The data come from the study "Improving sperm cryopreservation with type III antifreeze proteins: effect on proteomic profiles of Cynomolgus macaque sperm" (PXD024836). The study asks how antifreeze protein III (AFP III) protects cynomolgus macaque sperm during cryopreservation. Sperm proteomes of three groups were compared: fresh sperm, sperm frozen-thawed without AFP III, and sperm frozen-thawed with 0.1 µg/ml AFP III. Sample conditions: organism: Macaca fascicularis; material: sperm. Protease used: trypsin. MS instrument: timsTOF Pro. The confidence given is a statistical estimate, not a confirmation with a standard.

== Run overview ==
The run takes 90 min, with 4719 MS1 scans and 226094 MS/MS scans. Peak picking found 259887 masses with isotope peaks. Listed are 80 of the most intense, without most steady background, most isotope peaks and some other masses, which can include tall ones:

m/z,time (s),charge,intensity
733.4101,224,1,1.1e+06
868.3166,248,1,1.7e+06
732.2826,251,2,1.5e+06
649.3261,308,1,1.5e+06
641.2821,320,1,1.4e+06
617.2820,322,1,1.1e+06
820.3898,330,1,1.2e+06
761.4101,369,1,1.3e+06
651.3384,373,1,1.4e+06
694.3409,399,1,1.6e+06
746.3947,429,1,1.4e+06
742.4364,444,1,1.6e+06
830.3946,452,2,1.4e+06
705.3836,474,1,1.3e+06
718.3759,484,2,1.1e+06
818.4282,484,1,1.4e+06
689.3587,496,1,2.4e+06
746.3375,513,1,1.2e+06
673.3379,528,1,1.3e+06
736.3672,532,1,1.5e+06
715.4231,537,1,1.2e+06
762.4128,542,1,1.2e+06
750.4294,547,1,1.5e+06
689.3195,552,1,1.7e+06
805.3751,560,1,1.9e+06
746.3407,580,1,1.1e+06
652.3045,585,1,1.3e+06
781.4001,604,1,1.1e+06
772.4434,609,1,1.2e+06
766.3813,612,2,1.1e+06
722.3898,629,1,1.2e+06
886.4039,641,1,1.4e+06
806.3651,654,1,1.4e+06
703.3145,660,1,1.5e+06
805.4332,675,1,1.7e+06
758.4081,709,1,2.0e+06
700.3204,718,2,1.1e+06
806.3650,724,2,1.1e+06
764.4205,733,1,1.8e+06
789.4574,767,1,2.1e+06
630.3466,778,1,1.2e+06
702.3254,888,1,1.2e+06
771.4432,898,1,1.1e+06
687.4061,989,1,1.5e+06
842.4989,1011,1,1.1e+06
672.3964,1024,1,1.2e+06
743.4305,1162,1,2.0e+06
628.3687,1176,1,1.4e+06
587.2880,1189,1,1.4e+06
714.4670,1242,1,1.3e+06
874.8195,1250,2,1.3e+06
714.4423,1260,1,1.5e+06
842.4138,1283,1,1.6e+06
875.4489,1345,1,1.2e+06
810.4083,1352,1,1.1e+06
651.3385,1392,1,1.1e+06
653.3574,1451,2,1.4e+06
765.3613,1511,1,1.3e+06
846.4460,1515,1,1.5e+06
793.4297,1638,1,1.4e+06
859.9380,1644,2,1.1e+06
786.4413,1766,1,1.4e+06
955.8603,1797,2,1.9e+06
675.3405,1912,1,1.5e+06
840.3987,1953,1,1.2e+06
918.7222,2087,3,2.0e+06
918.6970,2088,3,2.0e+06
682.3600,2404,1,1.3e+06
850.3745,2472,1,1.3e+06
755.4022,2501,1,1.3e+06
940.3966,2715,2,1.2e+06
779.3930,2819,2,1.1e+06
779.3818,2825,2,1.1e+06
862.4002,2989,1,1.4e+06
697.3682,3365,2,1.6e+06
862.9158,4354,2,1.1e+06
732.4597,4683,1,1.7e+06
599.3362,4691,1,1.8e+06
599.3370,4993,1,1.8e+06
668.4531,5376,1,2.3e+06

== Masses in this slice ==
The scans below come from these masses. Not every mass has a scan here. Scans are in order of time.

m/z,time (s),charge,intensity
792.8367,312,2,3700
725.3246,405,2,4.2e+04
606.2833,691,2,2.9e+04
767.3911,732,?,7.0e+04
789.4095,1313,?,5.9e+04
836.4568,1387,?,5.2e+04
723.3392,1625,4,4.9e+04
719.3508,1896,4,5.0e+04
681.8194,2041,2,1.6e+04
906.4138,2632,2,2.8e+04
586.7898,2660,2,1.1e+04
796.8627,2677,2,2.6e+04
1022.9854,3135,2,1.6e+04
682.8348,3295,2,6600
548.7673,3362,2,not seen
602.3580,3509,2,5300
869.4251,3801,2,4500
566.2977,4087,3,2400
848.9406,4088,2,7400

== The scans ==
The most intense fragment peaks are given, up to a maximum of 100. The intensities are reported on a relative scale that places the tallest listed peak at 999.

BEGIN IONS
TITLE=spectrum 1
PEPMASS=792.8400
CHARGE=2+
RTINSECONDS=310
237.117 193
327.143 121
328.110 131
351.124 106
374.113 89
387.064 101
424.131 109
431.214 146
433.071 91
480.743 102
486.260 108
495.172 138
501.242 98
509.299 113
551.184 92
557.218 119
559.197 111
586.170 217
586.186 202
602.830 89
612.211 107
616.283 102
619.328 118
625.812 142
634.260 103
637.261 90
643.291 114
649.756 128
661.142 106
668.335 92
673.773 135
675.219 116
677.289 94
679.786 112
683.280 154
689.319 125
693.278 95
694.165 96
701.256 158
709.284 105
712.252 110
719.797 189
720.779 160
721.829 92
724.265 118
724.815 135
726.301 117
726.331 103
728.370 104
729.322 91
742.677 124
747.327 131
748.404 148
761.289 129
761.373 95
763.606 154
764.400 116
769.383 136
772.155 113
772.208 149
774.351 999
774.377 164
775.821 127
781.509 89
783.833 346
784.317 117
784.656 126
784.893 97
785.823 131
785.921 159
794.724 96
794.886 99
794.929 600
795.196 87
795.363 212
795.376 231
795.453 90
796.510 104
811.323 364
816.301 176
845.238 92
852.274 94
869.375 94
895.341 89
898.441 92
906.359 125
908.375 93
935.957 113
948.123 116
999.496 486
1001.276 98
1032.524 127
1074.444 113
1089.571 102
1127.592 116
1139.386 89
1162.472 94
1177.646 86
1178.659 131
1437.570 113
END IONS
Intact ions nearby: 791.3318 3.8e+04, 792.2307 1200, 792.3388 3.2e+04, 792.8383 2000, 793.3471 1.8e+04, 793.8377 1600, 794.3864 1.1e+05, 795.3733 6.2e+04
Leading candidate: HC(cam)C(cam)QPKPPC(cam)C(cam)IK, probability 50%
Fragment matches: 774.351 -> y6; 999.496 -> y8; 811.323 -> b6; 783.833 -> precursor-18(2+); 586.186 -> b4; 719.797 -> b11(2+); 784.317 -> precursor-17(2+); 677.289 -> y5; 908.375 -> b7

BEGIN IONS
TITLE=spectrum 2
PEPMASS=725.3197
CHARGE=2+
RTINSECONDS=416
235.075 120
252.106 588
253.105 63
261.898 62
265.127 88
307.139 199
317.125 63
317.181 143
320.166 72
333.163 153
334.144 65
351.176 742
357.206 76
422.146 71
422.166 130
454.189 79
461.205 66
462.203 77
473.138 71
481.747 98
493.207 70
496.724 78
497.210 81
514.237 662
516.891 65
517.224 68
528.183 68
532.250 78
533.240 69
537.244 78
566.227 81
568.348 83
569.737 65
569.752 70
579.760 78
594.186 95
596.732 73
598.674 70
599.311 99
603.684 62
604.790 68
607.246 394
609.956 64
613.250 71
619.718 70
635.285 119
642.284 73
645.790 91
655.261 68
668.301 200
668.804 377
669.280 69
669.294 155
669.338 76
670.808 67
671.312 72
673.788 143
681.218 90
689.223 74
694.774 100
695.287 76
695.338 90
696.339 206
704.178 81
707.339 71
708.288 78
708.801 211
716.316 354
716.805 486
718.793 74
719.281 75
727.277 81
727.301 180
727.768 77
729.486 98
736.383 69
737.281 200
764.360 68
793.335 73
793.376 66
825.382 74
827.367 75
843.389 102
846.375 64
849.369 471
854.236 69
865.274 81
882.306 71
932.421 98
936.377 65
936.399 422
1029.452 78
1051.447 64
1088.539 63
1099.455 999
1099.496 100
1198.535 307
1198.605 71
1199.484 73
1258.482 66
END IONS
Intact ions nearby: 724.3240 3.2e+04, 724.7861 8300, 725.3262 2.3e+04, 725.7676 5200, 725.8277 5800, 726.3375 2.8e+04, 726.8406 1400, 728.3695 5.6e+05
Leading candidate: NHVYSLEGQDC(cam)K, probability 99%
Fragment matches: 1099.455 -> y9; 351.176 -> b3; 514.237 -> b4; 252.106 -> b2; 716.805 -> precursor-17(2+); 849.369 -> y7; 936.399 -> y8; 607.246 -> y5; 716.316 -> precursor-18(2+); 1198.535 -> y10; 696.339 -> b6-18; 668.301 -> y11(2+); 307.139 -> y2; 333.163 -> b3-18; 422.166 -> y3; 843.389 -> b7; 497.210 -> b4-17; 825.382 -> b7-18; 334.144 -> b3-17

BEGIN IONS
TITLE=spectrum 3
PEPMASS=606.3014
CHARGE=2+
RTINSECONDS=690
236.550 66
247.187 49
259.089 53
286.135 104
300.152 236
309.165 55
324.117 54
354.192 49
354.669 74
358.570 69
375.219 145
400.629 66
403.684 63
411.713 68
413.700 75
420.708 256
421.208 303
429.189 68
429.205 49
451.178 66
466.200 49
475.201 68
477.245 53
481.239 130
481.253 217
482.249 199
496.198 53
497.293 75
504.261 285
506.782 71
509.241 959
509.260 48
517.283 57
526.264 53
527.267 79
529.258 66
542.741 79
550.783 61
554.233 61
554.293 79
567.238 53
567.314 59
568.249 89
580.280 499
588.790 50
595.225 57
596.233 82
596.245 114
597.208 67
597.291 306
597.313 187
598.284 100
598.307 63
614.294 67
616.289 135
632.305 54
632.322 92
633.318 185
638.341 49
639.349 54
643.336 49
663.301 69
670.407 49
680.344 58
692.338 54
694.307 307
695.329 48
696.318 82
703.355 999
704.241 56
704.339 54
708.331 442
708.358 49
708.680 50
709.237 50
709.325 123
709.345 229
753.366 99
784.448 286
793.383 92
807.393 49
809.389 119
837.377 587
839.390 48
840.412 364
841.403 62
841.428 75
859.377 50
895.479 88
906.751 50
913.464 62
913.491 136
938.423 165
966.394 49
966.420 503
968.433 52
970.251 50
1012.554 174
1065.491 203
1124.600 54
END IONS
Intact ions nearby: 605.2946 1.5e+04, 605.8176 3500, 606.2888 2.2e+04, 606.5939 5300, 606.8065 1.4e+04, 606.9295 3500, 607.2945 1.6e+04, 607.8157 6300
Leading candidate: (pyro)-EFLHAQEEVK, probability 85%
Fragment matches: 703.355 -> y6; 509.241 -> b4; 837.377 -> b7; 966.420 -> b8; 580.280 -> b5; 708.331 -> b6; 840.412 -> y7; 597.291 -> precursor-18(2+); 504.261 -> y4; 420.708 -> y7(2+); 481.253 -> a4; 1065.491 -> b9; 938.423 -> a8; 375.219 -> y3; 809.389 -> a7; 632.322 -> y5; 354.669 -> b6(2+); 475.201 -> b8-17(2+); 550.783 -> y9(2+); 680.344 -> a6; 477.245 -> y8(2+); 466.200 -> internal-HAQE

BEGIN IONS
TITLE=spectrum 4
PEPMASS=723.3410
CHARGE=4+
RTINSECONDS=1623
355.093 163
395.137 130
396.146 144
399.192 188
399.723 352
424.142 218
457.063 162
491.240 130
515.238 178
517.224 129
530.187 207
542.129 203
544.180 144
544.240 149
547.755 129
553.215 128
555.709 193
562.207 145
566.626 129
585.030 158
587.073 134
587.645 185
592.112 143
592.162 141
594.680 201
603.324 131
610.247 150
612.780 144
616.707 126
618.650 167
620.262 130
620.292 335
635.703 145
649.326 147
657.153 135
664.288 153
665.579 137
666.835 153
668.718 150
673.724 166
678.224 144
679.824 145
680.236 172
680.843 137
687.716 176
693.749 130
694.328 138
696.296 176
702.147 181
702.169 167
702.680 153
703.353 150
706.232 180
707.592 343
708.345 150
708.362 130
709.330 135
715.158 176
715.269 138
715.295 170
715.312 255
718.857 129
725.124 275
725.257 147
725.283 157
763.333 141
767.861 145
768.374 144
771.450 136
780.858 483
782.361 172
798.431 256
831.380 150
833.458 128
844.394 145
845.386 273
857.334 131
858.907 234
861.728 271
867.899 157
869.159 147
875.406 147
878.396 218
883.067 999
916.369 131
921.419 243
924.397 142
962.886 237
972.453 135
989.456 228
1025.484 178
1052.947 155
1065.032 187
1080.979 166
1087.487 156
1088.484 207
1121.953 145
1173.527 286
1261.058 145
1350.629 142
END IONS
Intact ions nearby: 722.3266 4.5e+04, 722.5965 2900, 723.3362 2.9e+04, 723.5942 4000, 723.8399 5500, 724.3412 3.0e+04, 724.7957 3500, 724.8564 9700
Leading candidate: KGSSGKPGVGPDGDFSSPGSGHYM(ox)LLDPK, probability 90%
Fragment matches: 883.067 -> b27(3+); 780.858 -> b17(2+); 399.723 -> b9(2+); 620.292 -> b14(2+); 1173.527 -> y23(2+); 798.431 -> b9; 921.419 -> y28(3+); 989.456 -> b22-18(2+); 399.192 -> b5-18; 1087.487 -> y21-18(2+); 844.394 -> y25(3+); 709.330 -> y13(2+)

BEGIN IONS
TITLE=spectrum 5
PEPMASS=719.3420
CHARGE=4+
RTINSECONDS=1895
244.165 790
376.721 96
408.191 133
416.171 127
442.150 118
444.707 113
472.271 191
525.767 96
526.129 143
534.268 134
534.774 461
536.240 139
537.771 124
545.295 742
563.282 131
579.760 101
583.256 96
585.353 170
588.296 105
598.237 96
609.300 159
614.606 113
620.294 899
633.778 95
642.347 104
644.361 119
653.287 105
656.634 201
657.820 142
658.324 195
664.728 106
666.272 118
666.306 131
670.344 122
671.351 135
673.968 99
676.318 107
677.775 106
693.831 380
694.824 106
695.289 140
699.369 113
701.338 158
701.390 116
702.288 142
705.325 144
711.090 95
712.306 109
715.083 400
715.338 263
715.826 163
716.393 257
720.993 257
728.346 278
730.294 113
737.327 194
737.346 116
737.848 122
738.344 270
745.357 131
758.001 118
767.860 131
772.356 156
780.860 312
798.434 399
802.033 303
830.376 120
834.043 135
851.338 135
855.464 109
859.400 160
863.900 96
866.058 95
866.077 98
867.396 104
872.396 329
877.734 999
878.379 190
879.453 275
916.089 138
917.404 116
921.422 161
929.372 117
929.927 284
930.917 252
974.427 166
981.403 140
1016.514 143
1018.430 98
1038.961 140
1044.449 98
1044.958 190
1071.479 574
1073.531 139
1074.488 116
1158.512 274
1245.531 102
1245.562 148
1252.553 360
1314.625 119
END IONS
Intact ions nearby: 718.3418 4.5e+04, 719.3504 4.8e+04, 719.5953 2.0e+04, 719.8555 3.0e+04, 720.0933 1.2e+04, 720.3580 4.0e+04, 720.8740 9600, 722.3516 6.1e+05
Compared with scan 4, the neutral mass is about 16.00 Da lighter. Shared peaks include that scan's b9, b14(2+) and b17(2+). Moved by the same mass, divided by the ion's charge: that scan's b27(3+) to 877.734, y13(2+) to 701.338, y28(3+) to 916.089.
Leading candidate: KGSSGKPGVGPDGDFSSPGSGHYMLLDPK, probability 99%
Fragment matches: 877.734 -> b27(3+); 620.294 -> b14(2+); 244.165 -> y2; 545.295 -> b6; 1071.479 -> b23-17(2+); 715.083 -> precursor-17(4+); 798.434 -> b9; 693.831 -> b15(2+); 780.860 -> b17(2+); 929.927 -> b21(2+); 728.346 -> b16-18(2+); 879.453 -> y7; 715.338 -> precursor-17(4+) isotope; 716.393 -> y6; 658.324 -> y12(2+) isotope; 472.271 -> y4; 585.353 -> y5; 921.422 -> b21-17(2+); 609.300 -> y11(2+); 701.338 -> y13(2+); 772.356 -> b17-17(2+); 1016.514 -> y8; 657.820 -> y12(2+); 1038.961 -> y20(2+); 1073.531 -> y9; 916.089 -> y28(3+); 534.268 -> b12(2+); 408.191 -> internal-YML; 737.848 -> b16(2+) isotope; 1314.625 -> y12; 737.346 -> b16(2+); 699.369 -> b8; 855.464 -> b10; 867.396 -> y16-17(2+); 642.347 -> b7; 673.968 -> y19(3+); 525.767 -> b12-17(2+)

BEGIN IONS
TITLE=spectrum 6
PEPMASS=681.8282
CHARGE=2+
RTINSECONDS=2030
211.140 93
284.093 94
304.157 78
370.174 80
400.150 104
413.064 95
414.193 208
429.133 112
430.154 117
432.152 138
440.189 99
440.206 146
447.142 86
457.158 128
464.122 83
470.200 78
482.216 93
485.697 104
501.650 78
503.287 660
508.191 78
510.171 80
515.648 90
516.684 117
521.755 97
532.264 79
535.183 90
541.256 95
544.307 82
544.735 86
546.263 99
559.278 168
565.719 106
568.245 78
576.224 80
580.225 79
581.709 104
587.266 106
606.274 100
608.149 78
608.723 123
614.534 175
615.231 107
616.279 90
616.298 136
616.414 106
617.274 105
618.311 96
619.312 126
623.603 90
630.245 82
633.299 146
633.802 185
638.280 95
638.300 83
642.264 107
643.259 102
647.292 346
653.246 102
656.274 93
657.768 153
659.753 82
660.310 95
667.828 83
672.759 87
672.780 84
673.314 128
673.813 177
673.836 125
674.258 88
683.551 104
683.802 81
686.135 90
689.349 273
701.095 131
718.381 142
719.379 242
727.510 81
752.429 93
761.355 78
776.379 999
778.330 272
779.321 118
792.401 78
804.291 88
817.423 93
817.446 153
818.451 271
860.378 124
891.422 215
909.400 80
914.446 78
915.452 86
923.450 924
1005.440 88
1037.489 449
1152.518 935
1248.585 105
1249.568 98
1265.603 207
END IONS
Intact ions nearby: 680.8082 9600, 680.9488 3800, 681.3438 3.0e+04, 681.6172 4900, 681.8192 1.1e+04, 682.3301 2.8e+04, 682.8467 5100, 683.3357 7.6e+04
Leading candidate: unknown

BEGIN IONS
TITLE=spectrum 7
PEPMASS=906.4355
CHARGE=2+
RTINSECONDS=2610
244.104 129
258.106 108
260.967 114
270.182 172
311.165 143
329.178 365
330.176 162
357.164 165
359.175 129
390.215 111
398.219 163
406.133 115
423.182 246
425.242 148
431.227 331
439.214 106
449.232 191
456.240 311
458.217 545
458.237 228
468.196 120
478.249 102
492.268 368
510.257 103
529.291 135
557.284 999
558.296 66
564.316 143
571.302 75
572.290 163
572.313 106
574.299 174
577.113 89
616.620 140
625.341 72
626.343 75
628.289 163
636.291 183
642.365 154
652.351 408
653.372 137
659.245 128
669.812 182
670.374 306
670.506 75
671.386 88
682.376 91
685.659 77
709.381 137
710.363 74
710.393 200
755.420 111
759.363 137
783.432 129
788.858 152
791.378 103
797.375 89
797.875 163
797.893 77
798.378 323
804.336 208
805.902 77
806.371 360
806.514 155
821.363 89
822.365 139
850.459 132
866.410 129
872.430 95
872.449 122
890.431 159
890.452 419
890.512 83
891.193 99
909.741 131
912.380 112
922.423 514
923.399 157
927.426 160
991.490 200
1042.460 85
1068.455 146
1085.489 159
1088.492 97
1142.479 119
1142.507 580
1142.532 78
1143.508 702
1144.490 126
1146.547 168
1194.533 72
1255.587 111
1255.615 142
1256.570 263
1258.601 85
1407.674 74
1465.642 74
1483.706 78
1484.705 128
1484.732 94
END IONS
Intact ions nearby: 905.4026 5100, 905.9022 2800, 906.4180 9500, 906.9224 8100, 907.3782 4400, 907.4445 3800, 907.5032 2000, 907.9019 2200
Leading candidate: TVQEVLGYTQDTSGWK, probability 99%
Fragment matches: 557.284 -> b5; 1143.508 -> y10 isotope; 1142.507 -> y10; 458.217 -> b4; 922.423 -> y8; 890.452 -> b8; 652.351 -> b6-18; 329.178 -> b3; 806.371 -> y14(2+); 456.240 -> internal-VQEV; 670.374 -> b6; 804.336 -> y7-17; 991.490 -> b9; 628.289 -> y11(2+); 797.875 -> y14-17(2+); 1085.489 -> y9; 1068.455 -> y9-17; 311.165 -> b3-18; 709.381 -> b7-18; 529.291 -> a5; 1484.705 -> y13 isotope; 872.449 -> b8-18; 390.215 -> y3; 1255.587 -> y11; 797.375 -> y14-18(2+); 821.363 -> y7; 1483.706 -> y13; 710.363 -> b7-17

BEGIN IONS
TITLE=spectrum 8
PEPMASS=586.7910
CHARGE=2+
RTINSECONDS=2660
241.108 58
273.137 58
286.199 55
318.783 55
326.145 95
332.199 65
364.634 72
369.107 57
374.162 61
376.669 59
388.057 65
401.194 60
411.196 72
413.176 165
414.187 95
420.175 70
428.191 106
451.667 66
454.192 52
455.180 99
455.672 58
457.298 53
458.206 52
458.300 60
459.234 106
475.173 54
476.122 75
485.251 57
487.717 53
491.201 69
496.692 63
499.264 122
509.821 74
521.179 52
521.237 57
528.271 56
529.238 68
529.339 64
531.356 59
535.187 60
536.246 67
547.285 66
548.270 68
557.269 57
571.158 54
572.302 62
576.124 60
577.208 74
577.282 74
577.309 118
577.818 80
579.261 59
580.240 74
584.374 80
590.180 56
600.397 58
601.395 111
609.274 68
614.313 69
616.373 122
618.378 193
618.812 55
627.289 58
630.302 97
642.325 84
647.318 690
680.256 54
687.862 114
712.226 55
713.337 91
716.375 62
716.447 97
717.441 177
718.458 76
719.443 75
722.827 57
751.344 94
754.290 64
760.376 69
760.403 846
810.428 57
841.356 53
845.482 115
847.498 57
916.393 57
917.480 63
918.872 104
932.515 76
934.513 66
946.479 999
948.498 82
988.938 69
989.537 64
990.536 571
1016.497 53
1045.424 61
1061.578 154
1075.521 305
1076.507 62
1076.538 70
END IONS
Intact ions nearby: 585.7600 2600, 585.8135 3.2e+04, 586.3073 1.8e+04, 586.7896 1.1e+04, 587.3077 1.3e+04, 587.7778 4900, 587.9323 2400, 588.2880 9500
Leading candidate: PEWITQGWR, probability 98%
Fragment matches: 946.479 -> y7; 760.403 -> y6; 647.318 -> y5; 1075.521 -> y8; 413.176 -> b3

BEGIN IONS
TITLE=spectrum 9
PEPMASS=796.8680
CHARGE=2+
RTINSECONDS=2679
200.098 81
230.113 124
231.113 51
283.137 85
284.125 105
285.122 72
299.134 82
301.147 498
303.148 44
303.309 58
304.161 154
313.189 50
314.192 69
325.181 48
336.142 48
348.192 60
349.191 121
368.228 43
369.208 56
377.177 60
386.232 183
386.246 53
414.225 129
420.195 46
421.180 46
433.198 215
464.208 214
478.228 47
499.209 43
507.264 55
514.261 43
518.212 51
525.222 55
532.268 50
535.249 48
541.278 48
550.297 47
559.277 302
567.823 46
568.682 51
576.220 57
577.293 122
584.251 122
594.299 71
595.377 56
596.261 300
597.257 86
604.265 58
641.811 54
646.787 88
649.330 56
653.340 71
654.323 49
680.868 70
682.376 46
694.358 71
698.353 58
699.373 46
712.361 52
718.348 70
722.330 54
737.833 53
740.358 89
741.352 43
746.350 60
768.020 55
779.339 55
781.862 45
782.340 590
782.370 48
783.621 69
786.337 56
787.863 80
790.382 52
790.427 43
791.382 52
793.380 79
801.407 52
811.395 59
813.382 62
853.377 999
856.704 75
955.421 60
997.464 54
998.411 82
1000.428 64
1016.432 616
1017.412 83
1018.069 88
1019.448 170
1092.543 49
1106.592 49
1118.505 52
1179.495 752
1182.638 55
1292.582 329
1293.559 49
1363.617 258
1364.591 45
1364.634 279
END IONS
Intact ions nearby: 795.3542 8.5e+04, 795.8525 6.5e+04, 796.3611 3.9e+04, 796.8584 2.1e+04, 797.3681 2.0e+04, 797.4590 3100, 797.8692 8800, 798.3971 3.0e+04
Leading candidate: TQAIYYAWYEER, probability 99%
Fragment matches: 853.377 -> y6; 1179.495 -> y8; 1016.432 -> y7; 782.340 -> y5; 301.147 -> b3; 1292.582 -> y9; 559.277 -> b5-18; 596.261 -> y4; 1363.617 -> y10; 433.198 -> y3; 304.161 -> y2; 414.225 -> b4; 230.113 -> b2; 577.293 -> b5; 284.125 -> b3-17; 740.358 -> b6; 646.787 -> y9(2+); 283.137 -> b3-18; 998.411 -> y7-18; 787.863 -> precursor-18(2+); 793.380 -> b7-18; 746.350 -> y11(2+); 811.395 -> b7; 997.464 -> b8; 722.330 -> b6-18; 737.833 -> y11-17(2+); 712.361 -> a6; 421.180 -> internal-YAW

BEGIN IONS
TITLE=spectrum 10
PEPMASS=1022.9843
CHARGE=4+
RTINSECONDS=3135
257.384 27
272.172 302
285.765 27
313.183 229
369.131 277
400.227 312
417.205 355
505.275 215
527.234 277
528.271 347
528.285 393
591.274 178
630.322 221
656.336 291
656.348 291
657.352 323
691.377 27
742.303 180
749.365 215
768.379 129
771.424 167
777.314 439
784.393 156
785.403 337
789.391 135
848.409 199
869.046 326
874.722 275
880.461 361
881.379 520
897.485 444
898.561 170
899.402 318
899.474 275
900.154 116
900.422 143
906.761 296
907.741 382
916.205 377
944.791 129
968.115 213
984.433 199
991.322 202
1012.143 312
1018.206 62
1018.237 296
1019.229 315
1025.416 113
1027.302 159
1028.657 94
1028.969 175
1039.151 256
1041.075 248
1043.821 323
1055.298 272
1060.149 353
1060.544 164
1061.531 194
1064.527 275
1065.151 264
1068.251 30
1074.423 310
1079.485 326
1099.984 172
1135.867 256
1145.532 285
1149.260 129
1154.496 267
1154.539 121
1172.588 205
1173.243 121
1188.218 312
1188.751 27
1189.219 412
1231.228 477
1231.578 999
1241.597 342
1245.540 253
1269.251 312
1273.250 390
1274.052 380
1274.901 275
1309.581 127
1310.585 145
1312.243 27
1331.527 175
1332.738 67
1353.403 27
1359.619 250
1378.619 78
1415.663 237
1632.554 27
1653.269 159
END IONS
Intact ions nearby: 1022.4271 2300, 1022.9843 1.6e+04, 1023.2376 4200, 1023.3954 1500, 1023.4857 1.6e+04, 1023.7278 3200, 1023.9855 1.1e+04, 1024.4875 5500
Leading candidate: AC(cam)HTSQLTPGTPPPSSLHAC(cam)TTGEEVLAQYLQQQQPR, probability 90%
Fragment matches: 881.379 -> b8-18; 897.485 -> y7; 528.285 -> y4; 1273.250 -> b35(3+); 880.461 -> y7-17; 899.402 -> b8; 400.227 -> y3; 272.172 -> y2; 656.348 -> y5; 369.131 -> b3; 527.234 -> b10(2+); 1415.663 -> b27(2+); 313.183 -> internal-LAQ; 630.322 -> y10(2+); 1060.544 -> y8; 1653.269 -> b31(2+); 784.393 -> y6; 1309.581 -> b25(2+); 1154.539 -> b11

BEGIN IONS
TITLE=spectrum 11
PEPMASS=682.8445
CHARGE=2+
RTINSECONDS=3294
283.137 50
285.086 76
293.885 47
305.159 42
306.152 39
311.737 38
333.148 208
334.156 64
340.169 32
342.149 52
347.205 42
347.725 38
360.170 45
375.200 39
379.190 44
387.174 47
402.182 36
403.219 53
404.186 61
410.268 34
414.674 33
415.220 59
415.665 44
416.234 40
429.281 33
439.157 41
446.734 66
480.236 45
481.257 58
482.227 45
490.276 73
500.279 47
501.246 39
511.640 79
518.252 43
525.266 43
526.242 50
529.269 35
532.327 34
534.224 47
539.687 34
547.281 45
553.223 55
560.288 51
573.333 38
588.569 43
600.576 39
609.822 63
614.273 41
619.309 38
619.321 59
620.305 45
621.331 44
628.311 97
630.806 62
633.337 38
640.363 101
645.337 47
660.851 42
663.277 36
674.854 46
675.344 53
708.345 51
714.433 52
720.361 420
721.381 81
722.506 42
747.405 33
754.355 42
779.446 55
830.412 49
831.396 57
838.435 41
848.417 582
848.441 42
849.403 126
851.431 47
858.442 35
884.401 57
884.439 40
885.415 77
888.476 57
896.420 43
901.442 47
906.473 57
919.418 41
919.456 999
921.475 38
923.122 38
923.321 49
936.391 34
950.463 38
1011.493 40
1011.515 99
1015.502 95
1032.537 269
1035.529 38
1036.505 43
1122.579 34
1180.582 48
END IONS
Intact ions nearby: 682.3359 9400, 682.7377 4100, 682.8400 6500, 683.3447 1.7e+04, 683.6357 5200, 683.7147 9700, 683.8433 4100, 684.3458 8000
Leading candidate: ANFLAQTEALMR, probability 99%
Fragment matches: 919.456 -> y8; 720.361 -> y6; 1032.537 -> y9; 333.148 -> b3; 628.311 -> b6-17; 1015.502 -> y9-17; 490.276 -> y4; 619.321 -> y5; 831.396 -> y7-17; 830.412 -> y7-18; 645.337 -> b6; 901.442 -> y8-18; 305.159 -> a3; 848.441 -> y7; 306.152 -> y2; 375.200 -> internal-NFL

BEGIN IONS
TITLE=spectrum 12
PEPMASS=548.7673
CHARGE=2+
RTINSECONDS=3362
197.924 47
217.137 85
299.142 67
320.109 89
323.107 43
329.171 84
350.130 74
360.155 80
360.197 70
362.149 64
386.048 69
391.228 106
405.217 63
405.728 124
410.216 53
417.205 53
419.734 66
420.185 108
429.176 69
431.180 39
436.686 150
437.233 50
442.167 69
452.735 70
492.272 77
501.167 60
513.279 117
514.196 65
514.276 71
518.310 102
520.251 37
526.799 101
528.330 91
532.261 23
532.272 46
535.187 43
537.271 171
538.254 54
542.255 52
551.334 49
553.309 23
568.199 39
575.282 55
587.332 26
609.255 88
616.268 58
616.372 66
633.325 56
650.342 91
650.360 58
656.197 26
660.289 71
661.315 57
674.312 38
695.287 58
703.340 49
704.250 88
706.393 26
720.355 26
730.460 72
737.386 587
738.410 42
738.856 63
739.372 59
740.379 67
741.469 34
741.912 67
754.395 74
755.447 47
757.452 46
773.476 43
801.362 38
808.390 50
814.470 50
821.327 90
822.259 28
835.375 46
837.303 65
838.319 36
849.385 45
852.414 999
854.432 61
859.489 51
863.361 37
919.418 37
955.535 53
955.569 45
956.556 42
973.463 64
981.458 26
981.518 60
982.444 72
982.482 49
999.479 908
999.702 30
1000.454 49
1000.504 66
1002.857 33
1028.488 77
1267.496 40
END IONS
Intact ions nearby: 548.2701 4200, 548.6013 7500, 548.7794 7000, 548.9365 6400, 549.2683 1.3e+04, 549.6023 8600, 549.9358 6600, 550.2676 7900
Leading candidate: PFDSLNTFR, probability 99%
Fragment matches: 852.414 -> y7; 999.479 -> y8; 737.386 -> y6; 537.271 -> y4; 217.137 -> a2; 360.155 -> b3; 350.130 -> internal-FDS; 982.444 -> y8-17; 360.197 -> y6-18(2+); 429.176 -> b4-18; 405.217 -> y3-18; 650.360 -> y5; 633.325 -> y5-17; 542.255 -> b5-18; 835.375 -> y7-17; 674.312 -> b6; 520.251 -> y4-17; 720.355 -> y6-17; 981.458 -> y8-18

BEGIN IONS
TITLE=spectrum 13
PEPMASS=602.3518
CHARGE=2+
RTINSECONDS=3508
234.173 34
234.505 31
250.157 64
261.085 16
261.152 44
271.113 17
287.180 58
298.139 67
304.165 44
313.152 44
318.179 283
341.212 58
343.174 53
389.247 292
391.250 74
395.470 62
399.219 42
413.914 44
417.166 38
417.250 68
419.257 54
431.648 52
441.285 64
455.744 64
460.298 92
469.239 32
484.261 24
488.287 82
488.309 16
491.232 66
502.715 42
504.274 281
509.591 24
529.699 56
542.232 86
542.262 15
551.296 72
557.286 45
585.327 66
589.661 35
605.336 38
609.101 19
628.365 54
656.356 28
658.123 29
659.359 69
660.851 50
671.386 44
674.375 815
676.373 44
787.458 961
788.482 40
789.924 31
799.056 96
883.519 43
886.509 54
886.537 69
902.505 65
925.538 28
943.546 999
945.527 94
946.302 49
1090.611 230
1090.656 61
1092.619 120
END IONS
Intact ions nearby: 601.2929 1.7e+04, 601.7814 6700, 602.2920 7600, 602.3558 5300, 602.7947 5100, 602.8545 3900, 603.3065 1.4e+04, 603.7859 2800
Leading candidate: IFGVLAVDTLR, probability 99%
Fragment matches: 943.546 -> y9; 787.458 -> y7; 674.375 -> y6; 389.247 -> y3; 318.179 -> b3; 504.274 -> y4; 1090.611 -> y10; 886.537 -> y8; 417.250 -> b4; 585.327 -> y5-18; 304.165 -> internal-FGV; 399.219 -> internal-LAVD; 656.356 -> y6-18; 925.538 -> y9-18

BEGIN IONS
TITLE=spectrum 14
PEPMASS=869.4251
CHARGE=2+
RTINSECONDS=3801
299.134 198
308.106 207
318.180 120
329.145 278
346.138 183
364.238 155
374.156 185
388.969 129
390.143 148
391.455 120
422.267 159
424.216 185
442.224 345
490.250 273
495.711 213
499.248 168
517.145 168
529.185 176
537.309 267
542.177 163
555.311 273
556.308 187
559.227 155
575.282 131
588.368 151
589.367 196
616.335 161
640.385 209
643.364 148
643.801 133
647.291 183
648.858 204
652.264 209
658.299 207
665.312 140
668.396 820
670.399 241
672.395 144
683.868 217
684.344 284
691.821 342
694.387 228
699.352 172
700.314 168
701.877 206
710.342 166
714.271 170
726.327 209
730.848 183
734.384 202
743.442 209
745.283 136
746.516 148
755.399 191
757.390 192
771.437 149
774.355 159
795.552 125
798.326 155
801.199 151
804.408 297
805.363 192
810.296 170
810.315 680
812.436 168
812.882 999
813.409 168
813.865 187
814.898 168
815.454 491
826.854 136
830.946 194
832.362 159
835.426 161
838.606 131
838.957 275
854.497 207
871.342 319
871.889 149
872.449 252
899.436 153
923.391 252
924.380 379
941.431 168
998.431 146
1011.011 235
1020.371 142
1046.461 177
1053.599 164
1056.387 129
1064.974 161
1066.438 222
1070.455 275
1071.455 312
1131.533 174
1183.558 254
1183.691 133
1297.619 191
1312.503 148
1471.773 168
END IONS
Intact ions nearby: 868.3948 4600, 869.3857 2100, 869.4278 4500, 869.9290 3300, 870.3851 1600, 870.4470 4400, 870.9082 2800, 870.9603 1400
Leading candidate: LPGSSILFLC(cam)DMQEK, probability 80%
Fragment matches: 812.882 -> y14(2+); 668.396 -> b7; 810.315 -> y6; 815.454 -> b8; 442.224 -> b5; 1071.455 -> y8 isotope; 329.145 -> internal-PGSS; 1070.455 -> y8; 555.311 -> b6; 537.309 -> b6-18; 1183.558 -> y9; 923.391 -> y7; 424.216 -> b5-18

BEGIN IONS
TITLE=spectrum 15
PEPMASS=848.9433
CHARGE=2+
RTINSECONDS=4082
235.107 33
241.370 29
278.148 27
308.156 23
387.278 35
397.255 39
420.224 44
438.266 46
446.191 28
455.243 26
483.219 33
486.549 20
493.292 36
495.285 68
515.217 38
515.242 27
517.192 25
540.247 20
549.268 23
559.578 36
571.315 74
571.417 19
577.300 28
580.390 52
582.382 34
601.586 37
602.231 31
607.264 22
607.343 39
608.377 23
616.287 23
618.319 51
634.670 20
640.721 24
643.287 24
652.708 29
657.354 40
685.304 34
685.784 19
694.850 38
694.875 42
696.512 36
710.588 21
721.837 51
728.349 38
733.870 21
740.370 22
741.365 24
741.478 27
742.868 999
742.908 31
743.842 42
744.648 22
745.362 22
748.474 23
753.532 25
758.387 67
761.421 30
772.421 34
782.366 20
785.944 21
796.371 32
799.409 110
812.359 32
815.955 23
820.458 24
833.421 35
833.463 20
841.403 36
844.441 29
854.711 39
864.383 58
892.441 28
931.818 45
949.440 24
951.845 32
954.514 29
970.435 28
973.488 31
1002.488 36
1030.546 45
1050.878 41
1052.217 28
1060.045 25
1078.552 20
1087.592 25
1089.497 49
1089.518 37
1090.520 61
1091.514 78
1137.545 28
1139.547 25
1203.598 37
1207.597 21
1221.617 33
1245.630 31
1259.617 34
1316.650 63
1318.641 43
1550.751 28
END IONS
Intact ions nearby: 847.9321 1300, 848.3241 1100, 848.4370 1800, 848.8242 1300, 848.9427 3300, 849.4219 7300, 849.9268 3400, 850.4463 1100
Leading candidate: VLPAGGISYVVYEAMK, probability 99%
Fragment matches: 742.868 -> y14(2+); 799.409 -> y15(2+); 495.285 -> b6; 1316.650 -> y12; 438.266 -> b5; 1089.518 -> y9; 1002.488 -> y8; 1259.617 -> y11; 1550.751 -> b15; 278.148 -> y2; 608.377 -> b7; 740.370 -> y6; 733.870 -> y14-18(2+)

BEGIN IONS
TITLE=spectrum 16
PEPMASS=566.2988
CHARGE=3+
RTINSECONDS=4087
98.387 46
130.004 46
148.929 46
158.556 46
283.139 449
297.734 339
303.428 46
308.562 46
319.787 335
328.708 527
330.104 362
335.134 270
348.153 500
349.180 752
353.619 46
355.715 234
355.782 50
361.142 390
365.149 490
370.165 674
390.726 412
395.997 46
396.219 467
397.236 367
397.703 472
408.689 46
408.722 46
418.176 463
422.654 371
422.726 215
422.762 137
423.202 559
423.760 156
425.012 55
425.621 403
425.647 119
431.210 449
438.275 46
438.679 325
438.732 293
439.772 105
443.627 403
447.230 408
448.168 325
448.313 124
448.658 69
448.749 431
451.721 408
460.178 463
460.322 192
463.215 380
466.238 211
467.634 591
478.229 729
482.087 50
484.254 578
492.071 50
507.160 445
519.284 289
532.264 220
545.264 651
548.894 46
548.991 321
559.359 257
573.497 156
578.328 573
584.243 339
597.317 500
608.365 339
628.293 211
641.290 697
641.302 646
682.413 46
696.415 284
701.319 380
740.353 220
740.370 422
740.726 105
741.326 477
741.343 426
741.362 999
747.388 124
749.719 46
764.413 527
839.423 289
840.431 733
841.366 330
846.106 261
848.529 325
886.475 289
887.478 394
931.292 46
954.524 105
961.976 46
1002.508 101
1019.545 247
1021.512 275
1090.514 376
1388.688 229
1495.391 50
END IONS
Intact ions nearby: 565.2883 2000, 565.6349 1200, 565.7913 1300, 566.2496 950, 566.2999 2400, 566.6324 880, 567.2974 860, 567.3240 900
The same neutral mass as scan 15, at another charge and at about the same time. Recurring here: that scan's b5, b7, y6 and y8.
Leading candidate: VLPAGGISYVVYEAMK, probability 90%
Fragment matches: 478.229 -> y4; 545.264 -> y9(2+); 641.302 -> y5; 740.370 -> y6; 608.365 -> b7; 839.423 -> y7; 1002.508 -> y8; 438.275 -> b5

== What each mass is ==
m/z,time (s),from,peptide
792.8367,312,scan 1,HC(cam)C(cam)QPKPPC(cam)C(cam)IK (only a guess)
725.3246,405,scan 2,NHVYSLEGQDC(cam)K
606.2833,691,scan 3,(pyro)-EFLHAQEEVK
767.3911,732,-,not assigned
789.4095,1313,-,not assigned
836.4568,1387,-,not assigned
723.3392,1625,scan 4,KGSSGKPGVGPDGDFSSPGSGHYM(ox)LLDPK
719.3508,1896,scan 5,KGSSGKPGVGPDGDFSSPGSGHYMLLDPK
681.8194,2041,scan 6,not assigned
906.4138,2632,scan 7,TVQEVLGYTQDTSGWK
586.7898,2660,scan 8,PEWITQGWR
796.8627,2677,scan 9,TQAIYYAWYEER
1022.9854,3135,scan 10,AC(cam)HTSQLTPGTPPPSSLHAC(cam)TTGEEVLAQYLQQQQPR
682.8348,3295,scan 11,ANFLAQTEALMR
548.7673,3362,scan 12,PFDSLNTFR
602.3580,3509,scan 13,IFGVLAVDTLR
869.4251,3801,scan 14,LPGSSILFLC(cam)DMQEK (uncertain)
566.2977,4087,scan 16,VLPAGGISYVVYEAMK
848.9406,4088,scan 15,VLPAGGISYVVYEAMK